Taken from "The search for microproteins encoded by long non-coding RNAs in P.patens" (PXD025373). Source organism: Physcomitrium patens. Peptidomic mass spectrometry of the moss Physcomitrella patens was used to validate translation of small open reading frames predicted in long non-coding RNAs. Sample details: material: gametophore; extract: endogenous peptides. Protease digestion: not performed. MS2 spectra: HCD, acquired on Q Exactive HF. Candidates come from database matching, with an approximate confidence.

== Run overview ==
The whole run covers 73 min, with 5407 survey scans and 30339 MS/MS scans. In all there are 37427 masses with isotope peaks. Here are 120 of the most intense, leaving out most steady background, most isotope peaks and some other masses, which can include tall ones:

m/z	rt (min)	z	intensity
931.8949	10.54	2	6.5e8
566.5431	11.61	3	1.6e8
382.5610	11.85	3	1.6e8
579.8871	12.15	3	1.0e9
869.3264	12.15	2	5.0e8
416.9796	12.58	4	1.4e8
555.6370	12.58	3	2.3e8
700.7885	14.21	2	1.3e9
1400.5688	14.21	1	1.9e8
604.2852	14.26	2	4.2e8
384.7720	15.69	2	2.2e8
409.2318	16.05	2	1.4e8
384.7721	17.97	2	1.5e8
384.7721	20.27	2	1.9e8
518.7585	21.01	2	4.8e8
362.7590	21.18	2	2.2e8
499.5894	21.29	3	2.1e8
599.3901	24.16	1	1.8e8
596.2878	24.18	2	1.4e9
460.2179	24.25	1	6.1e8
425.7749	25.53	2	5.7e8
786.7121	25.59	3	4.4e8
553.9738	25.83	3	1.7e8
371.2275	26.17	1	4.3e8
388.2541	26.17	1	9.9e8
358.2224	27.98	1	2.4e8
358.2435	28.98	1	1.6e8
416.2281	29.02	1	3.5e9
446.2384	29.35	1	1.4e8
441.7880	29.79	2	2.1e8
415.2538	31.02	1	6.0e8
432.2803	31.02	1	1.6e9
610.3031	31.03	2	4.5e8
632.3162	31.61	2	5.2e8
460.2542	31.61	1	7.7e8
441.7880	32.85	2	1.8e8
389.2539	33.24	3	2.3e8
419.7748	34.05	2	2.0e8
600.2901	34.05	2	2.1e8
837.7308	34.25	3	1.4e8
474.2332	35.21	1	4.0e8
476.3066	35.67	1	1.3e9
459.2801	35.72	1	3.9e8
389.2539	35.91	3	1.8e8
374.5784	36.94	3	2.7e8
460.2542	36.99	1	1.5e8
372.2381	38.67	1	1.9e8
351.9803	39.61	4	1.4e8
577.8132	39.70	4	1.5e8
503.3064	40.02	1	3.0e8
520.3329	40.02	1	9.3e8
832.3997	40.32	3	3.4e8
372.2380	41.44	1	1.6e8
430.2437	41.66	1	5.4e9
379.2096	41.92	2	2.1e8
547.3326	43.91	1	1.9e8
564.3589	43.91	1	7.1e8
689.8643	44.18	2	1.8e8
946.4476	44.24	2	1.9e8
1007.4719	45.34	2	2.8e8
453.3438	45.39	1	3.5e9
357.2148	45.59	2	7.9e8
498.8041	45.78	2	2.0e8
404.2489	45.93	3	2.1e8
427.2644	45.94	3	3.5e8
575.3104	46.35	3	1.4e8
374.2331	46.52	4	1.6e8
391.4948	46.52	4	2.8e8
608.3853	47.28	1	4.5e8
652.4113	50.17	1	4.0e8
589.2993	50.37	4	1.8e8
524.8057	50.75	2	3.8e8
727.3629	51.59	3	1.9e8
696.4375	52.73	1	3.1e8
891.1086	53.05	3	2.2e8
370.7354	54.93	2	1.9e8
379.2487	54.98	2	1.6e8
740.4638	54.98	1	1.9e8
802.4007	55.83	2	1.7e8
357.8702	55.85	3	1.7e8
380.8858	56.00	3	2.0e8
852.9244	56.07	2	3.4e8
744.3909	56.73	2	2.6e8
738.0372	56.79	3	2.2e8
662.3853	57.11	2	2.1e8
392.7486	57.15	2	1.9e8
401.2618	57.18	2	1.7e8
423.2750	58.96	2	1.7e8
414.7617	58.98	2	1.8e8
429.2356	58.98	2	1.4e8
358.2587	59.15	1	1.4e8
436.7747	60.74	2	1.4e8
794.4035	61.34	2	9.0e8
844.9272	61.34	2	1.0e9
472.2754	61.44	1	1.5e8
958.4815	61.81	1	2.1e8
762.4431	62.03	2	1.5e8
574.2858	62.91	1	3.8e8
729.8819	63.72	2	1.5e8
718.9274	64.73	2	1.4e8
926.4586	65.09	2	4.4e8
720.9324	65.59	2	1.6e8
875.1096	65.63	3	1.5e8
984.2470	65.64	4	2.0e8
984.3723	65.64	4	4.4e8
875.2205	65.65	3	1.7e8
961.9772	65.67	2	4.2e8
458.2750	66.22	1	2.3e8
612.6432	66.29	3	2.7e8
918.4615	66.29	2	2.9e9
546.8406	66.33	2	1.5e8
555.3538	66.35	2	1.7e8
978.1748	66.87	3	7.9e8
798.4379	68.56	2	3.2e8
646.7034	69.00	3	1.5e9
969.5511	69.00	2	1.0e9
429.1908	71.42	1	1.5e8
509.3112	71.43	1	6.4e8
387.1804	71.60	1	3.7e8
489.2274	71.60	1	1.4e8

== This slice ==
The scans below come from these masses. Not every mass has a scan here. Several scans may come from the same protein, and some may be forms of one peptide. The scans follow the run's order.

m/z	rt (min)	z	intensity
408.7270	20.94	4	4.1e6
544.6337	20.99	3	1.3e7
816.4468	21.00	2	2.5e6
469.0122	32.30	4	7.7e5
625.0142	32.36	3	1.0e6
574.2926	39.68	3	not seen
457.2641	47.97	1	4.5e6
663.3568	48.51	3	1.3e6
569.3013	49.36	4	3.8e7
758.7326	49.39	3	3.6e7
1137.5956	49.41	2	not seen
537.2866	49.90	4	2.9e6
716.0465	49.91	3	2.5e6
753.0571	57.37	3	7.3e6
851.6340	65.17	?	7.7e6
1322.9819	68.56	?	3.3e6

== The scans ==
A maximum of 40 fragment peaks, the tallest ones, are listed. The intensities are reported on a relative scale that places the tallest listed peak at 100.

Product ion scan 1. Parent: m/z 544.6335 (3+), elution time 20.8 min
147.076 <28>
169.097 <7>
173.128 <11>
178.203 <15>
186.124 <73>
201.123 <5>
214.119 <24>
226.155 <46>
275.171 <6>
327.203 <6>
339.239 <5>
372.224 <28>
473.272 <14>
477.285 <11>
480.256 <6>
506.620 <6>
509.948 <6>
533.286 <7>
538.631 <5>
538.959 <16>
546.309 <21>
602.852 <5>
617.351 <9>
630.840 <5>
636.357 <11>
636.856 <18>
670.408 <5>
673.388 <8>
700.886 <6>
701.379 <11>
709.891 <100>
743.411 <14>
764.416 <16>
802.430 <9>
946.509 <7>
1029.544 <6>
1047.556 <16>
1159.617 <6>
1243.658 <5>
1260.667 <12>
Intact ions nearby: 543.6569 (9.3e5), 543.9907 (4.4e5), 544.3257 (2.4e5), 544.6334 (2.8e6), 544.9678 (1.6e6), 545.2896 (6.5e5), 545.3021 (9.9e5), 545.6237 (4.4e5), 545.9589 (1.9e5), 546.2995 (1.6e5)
Best match: NVFNRAKETVTPKQ
Match confidence: firm
Next best: none close
Fragment assignments:
147.076 <28> <y1>
169.097 <7> <unknown>
173.128 <11> <internal-TV-CO>
178.203 <15> <unknown>
186.124 <73> <a2>
201.123 <5> <internal-TV>
214.119 <24> <b2>
226.155 <46> <internal-PK>
275.171 <6> <y2>
327.203 <6> <internal-TPK>
339.239 <5> <unknown>
372.224 <28> <y3>
473.272 <14> <y4>
477.285 <11> <unknown>
480.256 <6> <b8++>
506.620 <6> <y13+++>
509.948 <6> <unknown>
533.286 <7> <unknown>
538.631 <5> <precursor-H2O+++>
538.959 <16> <precursor-NH3+++>
546.309 <21> <unknown>
602.852 <5> <unknown>
617.351 <9> <unknown>
630.840 <5> <b11++>
636.357 <11> <y11++>
636.856 <18> <unknown>
670.408 <5> <unknown>
673.388 <8> <y6>
700.886 <6> <y12-H2O++>
701.379 <11> <y12-NH3++>
709.891 <100> <y12++>
743.411 <14> <b13++>
764.416 <16> <unknown>
802.430 <9> <y7>
946.509 <7> <unknown>
1029.544 <6> <unknown>
1047.556 <16> <unknown>
1159.617 <6> <b10>
1243.658 <5> <unknown>
1260.667 <12> <b11>

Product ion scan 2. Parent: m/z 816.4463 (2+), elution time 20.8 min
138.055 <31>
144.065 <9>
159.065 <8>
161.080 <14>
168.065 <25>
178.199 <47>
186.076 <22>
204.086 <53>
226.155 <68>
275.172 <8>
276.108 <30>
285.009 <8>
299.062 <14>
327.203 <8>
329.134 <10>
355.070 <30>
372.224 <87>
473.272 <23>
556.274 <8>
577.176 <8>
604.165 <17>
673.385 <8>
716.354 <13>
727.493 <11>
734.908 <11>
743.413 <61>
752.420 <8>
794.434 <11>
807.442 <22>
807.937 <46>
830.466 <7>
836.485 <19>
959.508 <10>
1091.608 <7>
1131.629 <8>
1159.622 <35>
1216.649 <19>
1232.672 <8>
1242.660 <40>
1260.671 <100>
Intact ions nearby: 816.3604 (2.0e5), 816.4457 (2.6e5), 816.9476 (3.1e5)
Same neutral mass as scan 1, in a different charge state and at about the same time. Shared peaks include that scan's b10, b11, b13++, y2, y3, y4 and y6.
Best match: NVFNRAKETVTPKQ
Match confidence: good
Next best: none close
Fragment assignments:
138.055 <31> <unknown>
144.065 <9> <unknown>
159.065 <8> <unknown>
161.080 <14> <unknown>
168.065 <25> <unknown>
178.199 <47> <unknown>
186.076 <22> <unknown>
204.086 <53> <unknown>
226.155 <68> <internal-PK>
275.172 <8> <y2>
276.108 <30> <unknown>
285.009 <8> <unknown>
299.062 <14> <unknown>
327.203 <8> <internal-TPK>
329.134 <10> <unknown>
355.070 <30> <unknown>
372.224 <87> <y3>
473.272 <23> <y4>
556.274 <8> <unknown>
577.176 <8> <unknown>
604.165 <17> <unknown>
673.385 <8> <y6>
716.354 <13> <unknown>
727.493 <11> <unknown>
734.908 <11> <unknown>
743.413 <61> <b13++>
752.420 <8> <unknown>
794.434 <11> <unknown>
807.442 <22> <precursor-H2O++>
807.937 <46> <precursor-NH3++>
830.466 <7> <b7>
836.485 <19> <unknown>
959.508 <10> <b8>
1091.608 <7> <unknown>
1131.629 <8> <a10>
1159.622 <35> <b10>
1216.649 <19> <unknown>
1232.672 <8> <a11>
1242.660 <40> <b11-H2O>
1260.671 <100> <b11>

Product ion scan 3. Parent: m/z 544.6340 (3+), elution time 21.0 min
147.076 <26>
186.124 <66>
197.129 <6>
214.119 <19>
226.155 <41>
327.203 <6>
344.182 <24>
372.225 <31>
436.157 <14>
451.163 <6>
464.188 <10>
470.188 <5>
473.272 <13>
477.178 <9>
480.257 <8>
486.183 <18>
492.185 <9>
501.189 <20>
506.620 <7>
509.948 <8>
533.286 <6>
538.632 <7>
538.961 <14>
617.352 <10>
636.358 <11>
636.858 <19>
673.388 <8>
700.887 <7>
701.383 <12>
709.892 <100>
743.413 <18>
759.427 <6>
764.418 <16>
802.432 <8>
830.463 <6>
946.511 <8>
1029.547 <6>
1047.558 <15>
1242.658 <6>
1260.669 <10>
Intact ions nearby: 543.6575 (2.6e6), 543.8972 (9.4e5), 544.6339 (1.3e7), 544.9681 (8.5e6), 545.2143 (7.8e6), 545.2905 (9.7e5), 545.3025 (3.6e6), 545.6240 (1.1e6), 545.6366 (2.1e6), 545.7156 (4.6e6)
The same precursor as scan 1 and at about the same time. Shared peaks include that scan's y1, y3, y4, y6, y7, y11++, y12++ and y13+++.
Best match: NVFNRAKETVTPKQ
Match confidence: firm
Next best: none close
Fragment assignments:
147.076 <26> <y1>
186.124 <66> <a2>
197.129 <6> <unknown>
214.119 <19> <b2>
226.155 <41> <internal-PK>
327.203 <6> <internal-TPK>
344.182 <24> <unknown>
372.225 <31> <y3>
436.157 <14> <unknown>
451.163 <6> <unknown>
464.188 <10> <unknown>
470.188 <5> <unknown>
473.272 <13> <y4>
477.178 <9> <unknown>
480.257 <8> <b8++>
486.183 <18> <unknown>
492.185 <9> <unknown>
501.189 <20> <unknown>
506.620 <7> <y13+++>
509.948 <8> <unknown>
533.286 <6> <unknown>
538.632 <7> <precursor-H2O+++>
538.961 <14> <precursor-NH3+++>
617.352 <10> <unknown>
636.358 <11> <y11++>
636.858 <19> <unknown>
673.388 <8> <y6>
700.887 <7> <y12-H2O++>
701.383 <12> <y12-NH3++>
709.892 <100> <y12++>
743.413 <18> <b13++>
759.427 <6> <y13++>
764.418 <16> <unknown>
802.432 <8> <y7>
830.463 <6> <b7>
946.511 <8> <unknown>
1029.547 <6> <unknown>
1047.558 <15> <unknown>
1242.658 <6> <b11-H2O>
1260.669 <10> <b11>

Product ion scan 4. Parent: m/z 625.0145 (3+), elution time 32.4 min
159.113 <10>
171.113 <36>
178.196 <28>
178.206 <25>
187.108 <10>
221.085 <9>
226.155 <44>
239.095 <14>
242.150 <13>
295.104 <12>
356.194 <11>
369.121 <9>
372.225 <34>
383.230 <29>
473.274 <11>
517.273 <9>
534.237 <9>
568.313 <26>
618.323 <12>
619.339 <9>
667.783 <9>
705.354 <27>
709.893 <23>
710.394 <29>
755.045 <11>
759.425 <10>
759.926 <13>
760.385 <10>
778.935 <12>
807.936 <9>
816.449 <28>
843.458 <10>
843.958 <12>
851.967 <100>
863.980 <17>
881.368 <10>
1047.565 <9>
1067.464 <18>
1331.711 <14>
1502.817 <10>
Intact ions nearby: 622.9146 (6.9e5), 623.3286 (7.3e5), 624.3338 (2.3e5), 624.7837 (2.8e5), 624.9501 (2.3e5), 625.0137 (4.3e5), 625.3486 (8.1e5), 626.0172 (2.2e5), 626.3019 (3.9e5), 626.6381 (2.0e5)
Compared with scan 3, the neutral mass is about 241.14 Da heavier. The peaks in common include that scan's y3, y4, y12++ and y13++. Moved by the same mass, divided by the ion's charge: that scan's b13++ to 863.980 (b16++ here).
Best match: AVANVFNRAKETVTPKQ
Match confidence: good
Next best: none close
Fragment assignments:
159.113 <10> <unknown>
171.113 <36> <b2>
178.196 <28> <unknown>
178.206 <25> <unknown>
187.108 <10> <unknown>
221.085 <9> <unknown>
226.155 <44> <internal-PK>
239.095 <14> <unknown>
242.150 <13> <b3>
295.104 <12> <unknown>
356.194 <11> <b4>
369.121 <9> <unknown>
372.225 <34> <y3>
383.230 <29> <unknown>
473.274 <11> <y4>
517.273 <9> <unknown>
534.237 <9> <unknown>
568.313 <26> <y15+++>
618.323 <12> <unknown>
619.339 <9> <precursor-NH3+++>
667.783 <9> <unknown>
705.354 <27> <unknown>
709.893 <23> <y12++>
710.394 <29> <y12++ 13C>
755.045 <11> <unknown>
759.425 <10> <y13++>
759.926 <13> <y13++ 13C>
760.385 <10> <unknown>
778.935 <12> <unknown>
807.936 <9> <y14-NH3++>
816.449 <28> <y14++>
843.458 <10> <y15-NH3++>
843.958 <12> <y15-NH3++ 13C>
851.967 <100> <y15++>
863.980 <17> <b16++>
881.368 <10> <unknown>
1047.565 <9> <unknown>
1067.464 <18> <unknown>
1331.711 <14> <unknown>
1502.817 <10> <unknown>

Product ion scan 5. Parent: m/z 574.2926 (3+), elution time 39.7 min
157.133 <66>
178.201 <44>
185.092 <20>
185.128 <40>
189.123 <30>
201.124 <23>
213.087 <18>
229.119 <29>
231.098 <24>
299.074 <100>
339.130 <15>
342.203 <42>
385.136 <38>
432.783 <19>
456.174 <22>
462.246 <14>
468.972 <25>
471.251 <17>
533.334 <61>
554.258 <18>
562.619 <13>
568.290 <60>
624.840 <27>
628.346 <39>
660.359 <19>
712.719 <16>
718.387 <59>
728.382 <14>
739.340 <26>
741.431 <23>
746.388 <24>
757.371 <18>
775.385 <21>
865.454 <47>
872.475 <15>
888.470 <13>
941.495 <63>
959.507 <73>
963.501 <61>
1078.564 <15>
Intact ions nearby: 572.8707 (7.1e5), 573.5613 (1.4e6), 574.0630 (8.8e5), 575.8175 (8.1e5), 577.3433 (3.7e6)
Best match: QTGDAVANVFNRAKET
Match confidence: good
Next best: none close
Fragment assignments:
157.133 <66> <unknown>
178.201 <44> <unknown>
185.092 <20> <unknown>
185.128 <40> <unknown>
189.123 <30> <unknown>
201.124 <23> <unknown>
213.087 <18> <b2-NH3>
229.119 <29> <unknown>
231.098 <24> <y2-H2O>
299.074 <100> <unknown>
339.130 <15> <unknown>
342.203 <42> <unknown>
385.136 <38> <b4-NH3>
432.783 <19> <unknown>
456.174 <22> <b5-NH3>
462.246 <14> <unknown>
468.972 <25> <unknown>
471.251 <17> <unknown>
533.334 <61> <unknown>
554.258 <18> <b6-H2O>
562.619 <13> <unknown>
568.290 <60> <precursor-H2O+++>
624.840 <27> <y11++>
628.346 <39> <unknown>
660.359 <19> <y12++>
712.719 <16> <unknown>
718.387 <59> <y6>
728.382 <14> <unknown>
739.340 <26> <b8-H2O>
741.431 <23> <unknown>
746.388 <24> <y14++>
757.371 <18> <unknown>
775.385 <21> <unknown>
865.454 <47> <y7>
872.475 <15> <unknown>
888.470 <13> <unknown>
941.495 <63> <unknown>
959.507 <73> <unknown>
963.501 <61> <unknown>
1078.564 <15> <y9>

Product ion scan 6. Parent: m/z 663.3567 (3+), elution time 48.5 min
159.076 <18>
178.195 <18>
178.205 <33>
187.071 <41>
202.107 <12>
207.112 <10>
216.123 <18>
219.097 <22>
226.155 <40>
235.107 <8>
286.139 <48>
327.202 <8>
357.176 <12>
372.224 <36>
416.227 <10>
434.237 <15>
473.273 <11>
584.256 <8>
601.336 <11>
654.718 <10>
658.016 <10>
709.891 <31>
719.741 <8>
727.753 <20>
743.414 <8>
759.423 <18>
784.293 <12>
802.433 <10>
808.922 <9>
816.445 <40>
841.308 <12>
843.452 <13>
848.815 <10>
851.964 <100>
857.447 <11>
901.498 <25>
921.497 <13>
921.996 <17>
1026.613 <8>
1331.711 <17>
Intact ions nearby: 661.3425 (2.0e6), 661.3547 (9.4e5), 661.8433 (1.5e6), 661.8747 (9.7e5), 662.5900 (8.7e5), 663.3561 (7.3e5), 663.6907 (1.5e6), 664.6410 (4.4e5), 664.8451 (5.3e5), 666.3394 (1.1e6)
Against scan 4, the neutral mass is about 115.03 Da heavier. Recurring here: that scan's y3, y4, y12++, y13++, y14++ and y15++. Moved by the same mass, divided by the ion's charge: scan 4's b2 to 286.139 (b3 here), b3 to 357.176 (b4 here), b16++ to 921.497 (b17++ here).
Best match: DAVANVFNRAKETVTPKQ
Match confidence: firm
Next best: none close
Fragment assignments:
159.076 <18> <a2>
178.195 <18> <unknown>
178.205 <33> <unknown>
187.071 <41> <b2>
202.107 <12> <unknown>
207.112 <10> <unknown>
216.123 <18> <unknown>
219.097 <22> <unknown>
226.155 <40> <internal-PK>
235.107 <8> <unknown>
286.139 <48> <b3>
327.202 <8> <internal-TPK>
357.176 <12> <b4>
372.224 <36> <y3>
416.227 <10> <unknown>
434.237 <15> <unknown>
473.273 <11> <y4>
584.256 <8> <unknown>
601.336 <11> <y16+++>
654.718 <10> <unknown>
658.016 <10> <unknown>
709.891 <31> <y12++>
719.741 <8> <unknown>
727.753 <20> <unknown>
743.414 <8> <unknown>
759.423 <18> <y13++>
784.293 <12> <unknown>
802.433 <10> <y7>
808.922 <9> <b15++>
816.445 <40> <y14++>
841.308 <12> <unknown>
843.452 <13> <y15-NH3++>
848.815 <10> <unknown>
851.964 <100> <y15++>
857.447 <11> <b16++>
901.498 <25> <y16++>
921.497 <13> <b17++>
921.996 <17> <b17++ 13C>
1026.613 <8> <unknown>
1331.711 <17> <unknown>

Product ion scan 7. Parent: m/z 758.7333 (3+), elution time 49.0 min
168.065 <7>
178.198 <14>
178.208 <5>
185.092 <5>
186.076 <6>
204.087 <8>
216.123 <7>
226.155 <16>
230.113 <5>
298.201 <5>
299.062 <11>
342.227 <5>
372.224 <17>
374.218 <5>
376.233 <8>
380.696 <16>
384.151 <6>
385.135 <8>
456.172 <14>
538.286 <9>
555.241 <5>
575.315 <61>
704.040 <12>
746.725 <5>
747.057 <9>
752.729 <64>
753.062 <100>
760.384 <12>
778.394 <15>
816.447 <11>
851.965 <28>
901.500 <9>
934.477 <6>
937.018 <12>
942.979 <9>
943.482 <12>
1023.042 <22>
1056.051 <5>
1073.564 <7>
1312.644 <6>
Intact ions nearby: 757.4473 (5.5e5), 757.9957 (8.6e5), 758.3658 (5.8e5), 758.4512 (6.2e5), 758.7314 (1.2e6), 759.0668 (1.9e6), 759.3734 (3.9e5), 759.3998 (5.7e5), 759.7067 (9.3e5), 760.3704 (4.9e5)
Against scan 6, this peptide measures about 286.13 Da heavier. Shared peaks include scan 6's y3, y14++, y15++ and y16++.
Best match: QTGDAVANVFNRAKETVTPKQ
Match confidence: good
Next best: none close
Fragment assignments:
168.065 <7> <unknown>
178.198 <14> <unknown>
178.208 <5> <unknown>
185.092 <5> <unknown>
186.076 <6> <unknown>
204.087 <8> <unknown>
216.123 <7> <unknown>
226.155 <16> <internal-PK>
230.113 <5> <b2>
298.201 <5> <unknown>
299.062 <11> <unknown>
342.227 <5> <unknown>
372.224 <17> <y3>
374.218 <5> <unknown>
376.233 <8> <unknown>
380.696 <16> <unknown>
384.151 <6> <b4-H2O>
385.135 <8> <b4-NH3>
456.172 <14> <b5-NH3>
538.286 <9> <unknown>
555.241 <5> <b6-NH3>
575.315 <61> <unknown>
704.040 <12> <unknown>
746.725 <5> <unknown>
747.057 <9> <unknown>
752.729 <64> <precursor-H2O+++>
753.062 <100> <precursor-NH3+++>
760.384 <12> <unknown>
778.394 <15> <unknown>
816.447 <11> <y14++>
851.965 <28> <y15++>
901.500 <9> <y16++>
934.477 <6> <unknown>
937.018 <12> <y17++>
942.979 <9> <b18-H2O++>
943.482 <12> <b18-NH3++>
1023.042 <22> <y19++>
1056.051 <5> <b20-NH3++>
1073.564 <7> <y20++>
1312.644 <6> <unknown>

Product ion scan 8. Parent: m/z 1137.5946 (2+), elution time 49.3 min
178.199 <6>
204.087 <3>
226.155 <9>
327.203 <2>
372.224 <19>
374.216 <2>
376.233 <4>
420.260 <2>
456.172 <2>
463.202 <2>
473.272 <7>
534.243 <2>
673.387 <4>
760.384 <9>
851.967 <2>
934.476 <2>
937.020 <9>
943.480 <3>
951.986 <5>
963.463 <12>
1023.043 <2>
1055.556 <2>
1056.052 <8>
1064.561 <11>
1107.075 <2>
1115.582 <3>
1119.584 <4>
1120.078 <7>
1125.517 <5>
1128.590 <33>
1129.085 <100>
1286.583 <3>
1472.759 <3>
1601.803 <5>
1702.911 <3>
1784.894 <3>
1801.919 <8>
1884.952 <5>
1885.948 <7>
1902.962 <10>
Same neutral mass as scan 7, at another charge and at about the same time. The peaks in common include scan 7's y3, y15++, y17++ and y19++.
Best match: QTGDAVANVFNRAKETVTPKQ
Match confidence: good
Next best: none close
Fragment assignments:
178.199 <6> <unknown>
204.087 <3> <unknown>
226.155 <9> <internal-PK>
327.203 <2> <internal-TPK>
372.224 <19> <y3>
374.216 <2> <unknown>
376.233 <4> <unknown>
420.260 <2> <unknown>
456.172 <2> <b5-NH3>
463.202 <2> <unknown>
473.272 <7> <y4>
534.243 <2> <unknown>
673.387 <4> <y6>
760.384 <9> <unknown>
851.967 <2> <y15++>
934.476 <2> <unknown>
937.020 <9> <y17++>
943.480 <3> <b18-NH3++>
951.986 <5> <b18++>
963.463 <12> <unknown>
1023.043 <2> <y19++>
1055.556 <2> <b20-H2O++>
1056.052 <8> <b20-NH3++>
1064.561 <11> <b20++>
1107.075 <2> <unknown>
1115.582 <3> <unknown>
1119.584 <4> <unknown>
1120.078 <7> <unknown>
1125.517 <5> <unknown>
1128.590 <33> <precursor-H2O++>
1129.085 <100> <precursor-NH3++>
1286.583 <3> <unknown>
1472.759 <3> <b14>
1601.803 <5> <b15>
1702.911 <3> <y15>
1784.894 <3> <b17-NH3>
1801.919 <8> <b17>
1884.952 <5> <b18-H2O>
1885.948 <7> <b18-NH3>
1902.962 <10> <b18>

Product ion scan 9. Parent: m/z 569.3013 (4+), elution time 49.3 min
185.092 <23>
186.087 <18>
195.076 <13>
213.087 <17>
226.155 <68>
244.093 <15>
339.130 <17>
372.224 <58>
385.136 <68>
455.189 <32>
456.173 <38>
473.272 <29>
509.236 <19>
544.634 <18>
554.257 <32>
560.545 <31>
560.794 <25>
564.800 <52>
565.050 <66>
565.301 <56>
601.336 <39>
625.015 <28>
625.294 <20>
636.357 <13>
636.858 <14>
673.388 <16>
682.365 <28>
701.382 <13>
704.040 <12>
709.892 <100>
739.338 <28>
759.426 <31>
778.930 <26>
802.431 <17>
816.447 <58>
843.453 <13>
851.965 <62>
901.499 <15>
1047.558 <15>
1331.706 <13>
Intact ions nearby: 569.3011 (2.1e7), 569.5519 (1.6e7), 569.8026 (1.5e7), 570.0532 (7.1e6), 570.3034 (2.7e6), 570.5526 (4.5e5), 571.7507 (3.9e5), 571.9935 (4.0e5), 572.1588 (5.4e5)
Same neutral mass as scan 8, in a different charge state and at about the same time. Shared peaks include scan 8's y3, y4, y6 and y15++.
Best match: QTGDAVANVFNRAKETVTPKQ
Match confidence: firm
Next best: none close
Fragment assignments:
185.092 <23> <unknown>
186.087 <18> <internal-AN>
195.076 <13> <unknown>
213.087 <17> <b2-NH3>
226.155 <68> <internal-PK>
244.093 <15> <internal-GDA>
339.130 <17> <unknown>
372.224 <58> <y3>
385.136 <68> <b4-NH3>
455.189 <32> <b5-H2O>
456.173 <38> <b5-NH3>
473.272 <29> <y4>
509.236 <19> <unknown>
544.634 <18> <y14+++>
554.257 <32> <b6-H2O>
560.545 <31> <unknown>
560.794 <25> <unknown>
564.800 <52> <precursor-H2O++++>
565.050 <66> <precursor-NH3++++>
565.301 <56> <precursor-NH3++++ 13C>
601.336 <39> <y16+++>
625.015 <28> <y17+++>
625.294 <20> <b7-H2O>
636.357 <13> <y11++>
636.858 <14> <y11++ 13C>
673.388 <16> <y6>
682.365 <28> <y19+++>
701.382 <13> <y12-NH3++>
704.040 <12> <unknown>
709.892 <100> <y12++>
739.338 <28> <b8-H2O>
759.426 <31> <y13++>
778.930 <26> <unknown>
802.431 <17> <y7>
816.447 <58> <y14++>
843.453 <13> <y15-NH3++>
851.965 <62> <y15++>
901.499 <15> <y16++>
1047.558 <15> <unknown>
1331.706 <13> <unknown>

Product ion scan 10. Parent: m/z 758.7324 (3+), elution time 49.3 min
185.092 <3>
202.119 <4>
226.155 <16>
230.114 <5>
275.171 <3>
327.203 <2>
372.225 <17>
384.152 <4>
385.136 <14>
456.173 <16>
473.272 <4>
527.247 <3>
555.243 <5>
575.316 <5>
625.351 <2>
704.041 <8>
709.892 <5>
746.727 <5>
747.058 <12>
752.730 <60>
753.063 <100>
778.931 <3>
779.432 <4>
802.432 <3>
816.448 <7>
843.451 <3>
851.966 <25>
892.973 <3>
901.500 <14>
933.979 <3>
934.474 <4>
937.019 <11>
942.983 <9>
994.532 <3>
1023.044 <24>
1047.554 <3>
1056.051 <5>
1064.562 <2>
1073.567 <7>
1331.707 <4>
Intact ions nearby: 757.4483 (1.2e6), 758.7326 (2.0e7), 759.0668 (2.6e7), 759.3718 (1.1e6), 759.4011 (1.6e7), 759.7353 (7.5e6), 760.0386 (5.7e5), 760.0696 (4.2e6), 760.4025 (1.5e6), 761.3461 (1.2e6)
Same neutral mass as scan 9, at another charge and at about the same time. Shared peaks include scan 9's y3, y4, y7, y12++, y14++, y15++ and y16++.
Best match: QTGDAVANVFNRAKETVTPKQ
Match confidence: firm
Next best: none close
Fragment assignments:
185.092 <3> <unknown>
202.119 <4> <a2>
226.155 <16> <internal-PK>
230.114 <5> <b2>
275.171 <3> <y2>
327.203 <2> <internal-TPK>
372.225 <17> <y3>
384.152 <4> <b4-H2O>
385.136 <14> <b4-NH3>
456.173 <16> <b5-NH3>
473.272 <4> <y4>
527.247 <3> <unknown>
555.243 <5> <b6-NH3>
575.316 <5> <unknown>
625.351 <2> <unknown>
704.041 <8> <unknown>
709.892 <5> <y12++>
746.727 <5> <unknown>
747.058 <12> <unknown>
752.730 <60> <precursor-H2O+++>
753.063 <100> <precursor-NH3+++>
778.931 <3> <unknown>
779.432 <4> <unknown>
802.432 <3> <y7>
816.448 <7> <y14++>
843.451 <3> <y15-NH3++>
851.966 <25> <y15++>
892.973 <3> <unknown>
901.500 <14> <y16++>
933.979 <3> <unknown>
934.474 <4> <unknown>
937.019 <11> <y17++>
942.983 <9> <b18-H2O++>
994.532 <3> <y18++>
1023.044 <24> <y19++>
1047.554 <3> <unknown>
1056.051 <5> <b20-NH3++>
1064.562 <2> <b20++>
1073.567 <7> <y20++>
1331.707 <4> <unknown>

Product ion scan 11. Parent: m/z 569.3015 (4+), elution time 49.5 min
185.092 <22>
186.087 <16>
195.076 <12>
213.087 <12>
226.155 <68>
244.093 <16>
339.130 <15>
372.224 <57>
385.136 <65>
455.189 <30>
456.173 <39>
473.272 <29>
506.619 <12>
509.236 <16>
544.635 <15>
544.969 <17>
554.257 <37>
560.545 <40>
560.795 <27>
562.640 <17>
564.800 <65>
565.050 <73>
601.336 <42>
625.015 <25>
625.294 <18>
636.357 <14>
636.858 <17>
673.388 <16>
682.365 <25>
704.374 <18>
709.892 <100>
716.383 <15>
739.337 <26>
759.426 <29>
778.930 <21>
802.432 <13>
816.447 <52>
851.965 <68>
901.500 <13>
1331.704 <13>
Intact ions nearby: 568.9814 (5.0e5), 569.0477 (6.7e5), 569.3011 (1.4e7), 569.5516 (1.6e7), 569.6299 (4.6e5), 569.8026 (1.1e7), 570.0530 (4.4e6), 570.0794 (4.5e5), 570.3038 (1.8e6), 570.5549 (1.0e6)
The same precursor as scan 9 and at about the same time. Shared peaks include scan 9's y13++, y14++, y14+++, y15++, y16++, y16+++, y17+++ and y19+++.
Best match: QTGDAVANVFNRAKETVTPKQ
Match confidence: firm
Next best: none close
Fragment assignments:
185.092 <22> <unknown>
186.087 <16> <internal-AN>
195.076 <12> <unknown>
213.087 <12> <b2-NH3>
226.155 <68> <internal-PK>
244.093 <16> <internal-GDA>
339.130 <15> <unknown>
372.224 <57> <y3>
385.136 <65> <b4-NH3>
455.189 <30> <b5-H2O>
456.173 <39> <b5-NH3>
473.272 <29> <y4>
506.619 <12> <y13+++>
509.236 <16> <unknown>
544.635 <15> <y14+++>
544.969 <17> <y14+++ 13C>
554.257 <37> <b6-H2O>
560.545 <40> <unknown>
560.795 <27> <unknown>
562.640 <17> <unknown>
564.800 <65> <precursor-H2O++++>
565.050 <73> <precursor-NH3++++>
601.336 <42> <y16+++>
625.015 <25> <y17+++>
625.294 <18> <b7-H2O>
636.357 <14> <y11++>
636.858 <17> <y11++ 13C>
673.388 <16> <y6>
682.365 <25> <y19+++>
704.374 <18> <unknown>
709.892 <100> <y12++>
716.383 <15> <unknown>
739.337 <26> <b8-H2O>
759.426 <29> <y13++>
778.930 <21> <unknown>
802.432 <13> <y7>
816.447 <52> <y14++>
851.965 <68> <y15++>
901.500 <13> <y16++>
1331.704 <13> <unknown>

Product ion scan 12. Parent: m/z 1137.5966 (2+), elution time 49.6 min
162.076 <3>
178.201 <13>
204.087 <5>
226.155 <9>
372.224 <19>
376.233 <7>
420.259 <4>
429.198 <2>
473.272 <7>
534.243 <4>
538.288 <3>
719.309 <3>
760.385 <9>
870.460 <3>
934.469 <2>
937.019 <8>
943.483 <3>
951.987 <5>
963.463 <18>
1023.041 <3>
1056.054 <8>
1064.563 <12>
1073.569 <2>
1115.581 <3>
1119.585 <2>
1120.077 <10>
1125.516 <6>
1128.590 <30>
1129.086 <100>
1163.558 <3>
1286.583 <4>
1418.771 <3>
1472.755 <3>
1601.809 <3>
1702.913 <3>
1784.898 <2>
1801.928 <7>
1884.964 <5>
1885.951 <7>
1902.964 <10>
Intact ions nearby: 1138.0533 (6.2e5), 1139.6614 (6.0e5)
The same neutral mass as scan 7, at another charge. Shared peaks include scan 7's y3, y17++, y19++ and y20++.
Best match: QTGDAVANVFNRAKETVTPKQ
Match confidence: firm
Next best: none close
Fragment assignments:
162.076 <3> <unknown>
178.201 <13> <unknown>
204.087 <5> <unknown>
226.155 <9> <internal-PK>
372.224 <19> <y3>
376.233 <7> <unknown>
420.259 <4> <unknown>
429.198 <2> <unknown>
473.272 <7> <y4>
534.243 <4> <unknown>
538.288 <3> <unknown>
719.309 <3> <unknown>
760.385 <9> <unknown>
870.460 <3> <unknown>
934.469 <2> <unknown>
937.019 <8> <y17++>
943.483 <3> <b18-NH3++>
951.987 <5> <b18++>
963.463 <18> <unknown>
1023.041 <3> <y19++>
1056.054 <8> <b20-NH3++>
1064.563 <12> <b20++>
1073.569 <2> <y20++>
1115.581 <3> <unknown>
1119.585 <2> <unknown>
1120.077 <10> <unknown>
1125.516 <6> <unknown>
1128.590 <30> <precursor-H2O++>
1129.086 <100> <precursor-NH3++>
1163.558 <3> <unknown>
1286.583 <4> <unknown>
1418.771 <3> <y12>
1472.755 <3> <b14>
1601.809 <3> <b15>
1702.913 <3> <y15>
1784.898 <2> <b17-NH3>
1801.928 <7> <b17>
1884.964 <5> <b18-H2O>
1885.951 <7> <b18-NH3>
1902.964 <10> <b18>

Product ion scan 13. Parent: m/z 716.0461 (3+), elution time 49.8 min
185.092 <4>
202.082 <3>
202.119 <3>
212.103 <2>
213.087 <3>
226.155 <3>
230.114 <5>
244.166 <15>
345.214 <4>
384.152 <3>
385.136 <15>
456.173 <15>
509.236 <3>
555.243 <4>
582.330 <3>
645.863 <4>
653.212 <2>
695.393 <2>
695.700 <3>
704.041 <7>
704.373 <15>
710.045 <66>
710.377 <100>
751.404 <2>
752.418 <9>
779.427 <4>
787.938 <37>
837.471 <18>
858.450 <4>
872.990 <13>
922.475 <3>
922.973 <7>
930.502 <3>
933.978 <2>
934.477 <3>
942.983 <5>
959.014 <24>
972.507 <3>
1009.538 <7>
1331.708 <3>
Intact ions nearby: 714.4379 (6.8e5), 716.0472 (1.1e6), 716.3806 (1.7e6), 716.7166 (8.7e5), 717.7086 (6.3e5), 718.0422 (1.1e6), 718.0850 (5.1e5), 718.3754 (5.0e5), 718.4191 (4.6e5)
Against scan 8, the neutral mass is about 128.06 Da lighter. Moved by the same mass, divided by the ion's charge: that scan's y3 to 244.166 (y2 here), y4 to 345.214 (y3 here), y15++ to 787.938 (y14++ here), y17++ to 872.990 (y16++ here), y19++ to 959.014 (y18++ here).
Best match: QTGDAVANVFNRAKETVTPK
Match confidence: firm
Next best: none close
Fragment assignments:
185.092 <4> <unknown>
202.082 <3> <unknown>
202.119 <3> <a2>
212.103 <2> <b2-H2O>
213.087 <3> <b2-NH3>
226.155 <3> <y2-H2O>
230.114 <5> <b2>
244.166 <15> <y2>
345.214 <4> <y3>
384.152 <3> <b4-H2O>
385.136 <15> <b4-NH3>
456.173 <15> <b5-NH3>
509.236 <3> <unknown>
555.243 <4> <b6-NH3>
582.330 <3> <unknown>
645.863 <4> <y11++>
653.212 <2> <unknown>
695.393 <2> <y12++>
695.700 <3> <unknown>
704.041 <7> <unknown>
704.373 <15> <unknown>
710.045 <66> <precursor-H2O+++>
710.377 <100> <precursor-NH3+++>
751.404 <2> <unknown>
752.418 <9> <y13++>
779.427 <4> <y14-NH3++>
787.938 <37> <y14++>
837.471 <18> <y15++>
858.450 <4> <unknown>
872.990 <13> <y16++>
922.475 <3> <unknown>
922.973 <7> <unknown>
930.502 <3> <y17++>
933.978 <2> <unknown>
934.477 <3> <unknown>
942.983 <5> <b18-H2O++>
959.014 <24> <y18++>
972.507 <3> <unknown>
1009.538 <7> <y19++>
1331.708 <3> <unknown>

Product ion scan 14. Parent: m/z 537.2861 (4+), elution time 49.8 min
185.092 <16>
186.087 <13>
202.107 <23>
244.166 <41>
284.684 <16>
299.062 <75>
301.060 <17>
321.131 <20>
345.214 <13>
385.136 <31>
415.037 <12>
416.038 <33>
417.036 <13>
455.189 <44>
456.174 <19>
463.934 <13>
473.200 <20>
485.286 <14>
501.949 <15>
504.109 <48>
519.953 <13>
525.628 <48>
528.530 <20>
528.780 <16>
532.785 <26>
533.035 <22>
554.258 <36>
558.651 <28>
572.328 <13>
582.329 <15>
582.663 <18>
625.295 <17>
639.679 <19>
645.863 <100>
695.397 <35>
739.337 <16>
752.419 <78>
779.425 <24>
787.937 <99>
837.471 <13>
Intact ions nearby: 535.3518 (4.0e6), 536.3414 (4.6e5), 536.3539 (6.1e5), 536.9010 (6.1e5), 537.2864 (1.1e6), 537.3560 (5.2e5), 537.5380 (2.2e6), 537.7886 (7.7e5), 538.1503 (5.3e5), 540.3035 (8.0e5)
The same neutral mass as scan 13, in a different charge state and at about the same time. Recurring here: that scan's y2, y3, y11++, y12++, y13++, y14++ and y15++.
Best match: QTGDAVANVFNRAKETVTPK
Match confidence: firm
Next best: none close
Fragment assignments:
185.092 <16> <unknown>
186.087 <13> <internal-AN>
202.107 <23> <unknown>
244.166 <41> <y2>
284.684 <16> <unknown>
299.062 <75> <unknown>
301.060 <17> <unknown>
321.131 <20> <unknown>
345.214 <13> <y3>
385.136 <31> <b4-NH3>
415.037 <12> <unknown>
416.038 <33> <unknown>
417.036 <13> <unknown>
455.189 <44> <b5-H2O>
456.174 <19> <b5-NH3>
463.934 <13> <y12+++>
473.200 <20> <b5>
485.286 <14> <internal-RAKE>
501.949 <15> <y13+++>
504.109 <48> <unknown>
519.953 <13> <unknown>
525.628 <48> <y14+++>
528.530 <20> <unknown>
528.780 <16> <unknown>
532.785 <26> <precursor-H2O++++>
533.035 <22> <precursor-NH3++++>
554.258 <36> <b6-H2O>
558.651 <28> <y15+++>
572.328 <13> <y10++>
582.329 <15> <y16+++>
582.663 <18> <y16+++ 13C>
625.295 <17> <b7-H2O>
639.679 <19> <y18+++>
645.863 <100> <y11++>
695.397 <35> <y12++>
739.337 <16> <b8-H2O>
752.419 <78> <y13++>
779.425 <24> <y14-NH3++>
787.937 <99> <y14++>
837.471 <13> <y15++>

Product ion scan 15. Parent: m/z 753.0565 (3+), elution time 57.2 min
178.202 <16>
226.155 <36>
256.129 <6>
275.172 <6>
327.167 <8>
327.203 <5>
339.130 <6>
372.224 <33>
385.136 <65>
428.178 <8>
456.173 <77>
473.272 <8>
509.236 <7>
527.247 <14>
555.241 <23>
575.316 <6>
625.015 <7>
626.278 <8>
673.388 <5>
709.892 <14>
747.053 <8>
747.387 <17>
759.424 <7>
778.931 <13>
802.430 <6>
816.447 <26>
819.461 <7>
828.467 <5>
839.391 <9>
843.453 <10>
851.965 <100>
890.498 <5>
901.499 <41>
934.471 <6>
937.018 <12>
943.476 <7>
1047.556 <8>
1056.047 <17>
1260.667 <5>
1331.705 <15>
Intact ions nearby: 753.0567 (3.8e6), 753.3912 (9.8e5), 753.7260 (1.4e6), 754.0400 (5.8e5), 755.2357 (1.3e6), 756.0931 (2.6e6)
Against scan 8, the neutral mass is about 17.03 Da lighter. Shared peaks include scan 8's y3, y4, y6, y15++ and y17++. Moved by the same mass, divided by the ion's charge: scan 8's b18++ to 943.476, b20++ to 1056.047.
Best match: (-17.03)-QTGDAVANVFNRAKETVTPKQ
Match confidence: firm
Next best: none close
Fragment assignments:
178.202 <16> <unknown>
226.155 <36> <internal-PK>
256.129 <6> <unknown>
275.172 <6> <y2>
327.167 <8> <unknown>
327.203 <5> <internal-TPK>
339.130 <6> <unknown>
372.224 <33> <y3>
385.136 <65> <b4>
428.178 <8> <a5>
456.173 <77> <b5>
473.272 <8> <y4>
509.236 <7> <unknown>
527.247 <14> <a6>
555.241 <23> <b6>
575.316 <6> <unknown>
625.015 <7> <unknown>
626.278 <8> <b7>
673.388 <5> <y6>
709.892 <14> <y12++>
747.053 <8> <precursor-H2O+++>
747.387 <17> <precursor-NH3+++>
759.424 <7> <y13++>
778.931 <13> <unknown>
802.430 <6> <y7>
816.447 <26> <y14++>
819.461 <7> <unknown>
828.467 <5> <unknown>
839.391 <9> <b9>
843.453 <10> <y15-NH3++>
851.965 <100> <y15++>
890.498 <5> <unknown>
901.499 <41> <y16++>
934.471 <6> <b18-H2O++>
937.018 <12> <y17++>
943.476 <7> <b18++>
1047.556 <8> <unknown>
1056.047 <17> <b20++>
1260.667 <5> <unknown>
1331.705 <15> <unknown>

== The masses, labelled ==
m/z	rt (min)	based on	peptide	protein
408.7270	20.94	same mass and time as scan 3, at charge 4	NVFNRAKETVTPKQ	Uncharacterized protein (A9TMN8)
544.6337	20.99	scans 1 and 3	NVFNRAKETVTPKQ	Uncharacterized protein (A9TMN8)
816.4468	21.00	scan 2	NVFNRAKETVTPKQ	Uncharacterized protein (A9TMN8)
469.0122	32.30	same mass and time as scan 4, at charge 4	AVANVFNRAKETVTPKQ	Uncharacterized protein (A9TMN8)
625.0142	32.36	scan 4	AVANVFNRAKETVTPKQ	Uncharacterized protein (A9TMN8)
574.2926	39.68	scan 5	QTGDAVANVFNRAKET	Uncharacterized protein (A9TMN8)
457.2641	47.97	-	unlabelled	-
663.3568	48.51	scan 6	DAVANVFNRAKETVTPKQ	Uncharacterized protein (A9TMN8)
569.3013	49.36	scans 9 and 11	QTGDAVANVFNRAKETVTPKQ	Uncharacterized protein (A9TMN8)
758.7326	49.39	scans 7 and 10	QTGDAVANVFNRAKETVTPKQ	Uncharacterized protein (A9TMN8)
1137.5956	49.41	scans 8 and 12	QTGDAVANVFNRAKETVTPKQ	Uncharacterized protein (A9TMN8)
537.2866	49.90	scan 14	QTGDAVANVFNRAKETVTPK	Uncharacterized protein (A9TMN8)
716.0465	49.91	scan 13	QTGDAVANVFNRAKETVTPK	Uncharacterized protein (A9TMN8)
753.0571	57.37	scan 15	(-17.03)-QTGDAVANVFNRAKETVTPKQ	Uncharacterized protein (A9TMN8)
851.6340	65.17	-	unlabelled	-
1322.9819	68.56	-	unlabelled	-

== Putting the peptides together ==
- Scans 1, 2, 3, 4, 5, 6, 7, 8, 9, 10, 11, 12, 13, 14 and 15: 6 peptides of Uncharacterized protein (LOC112280824, A9TMN8). These scans cover residues 177-197 of its 197 residues.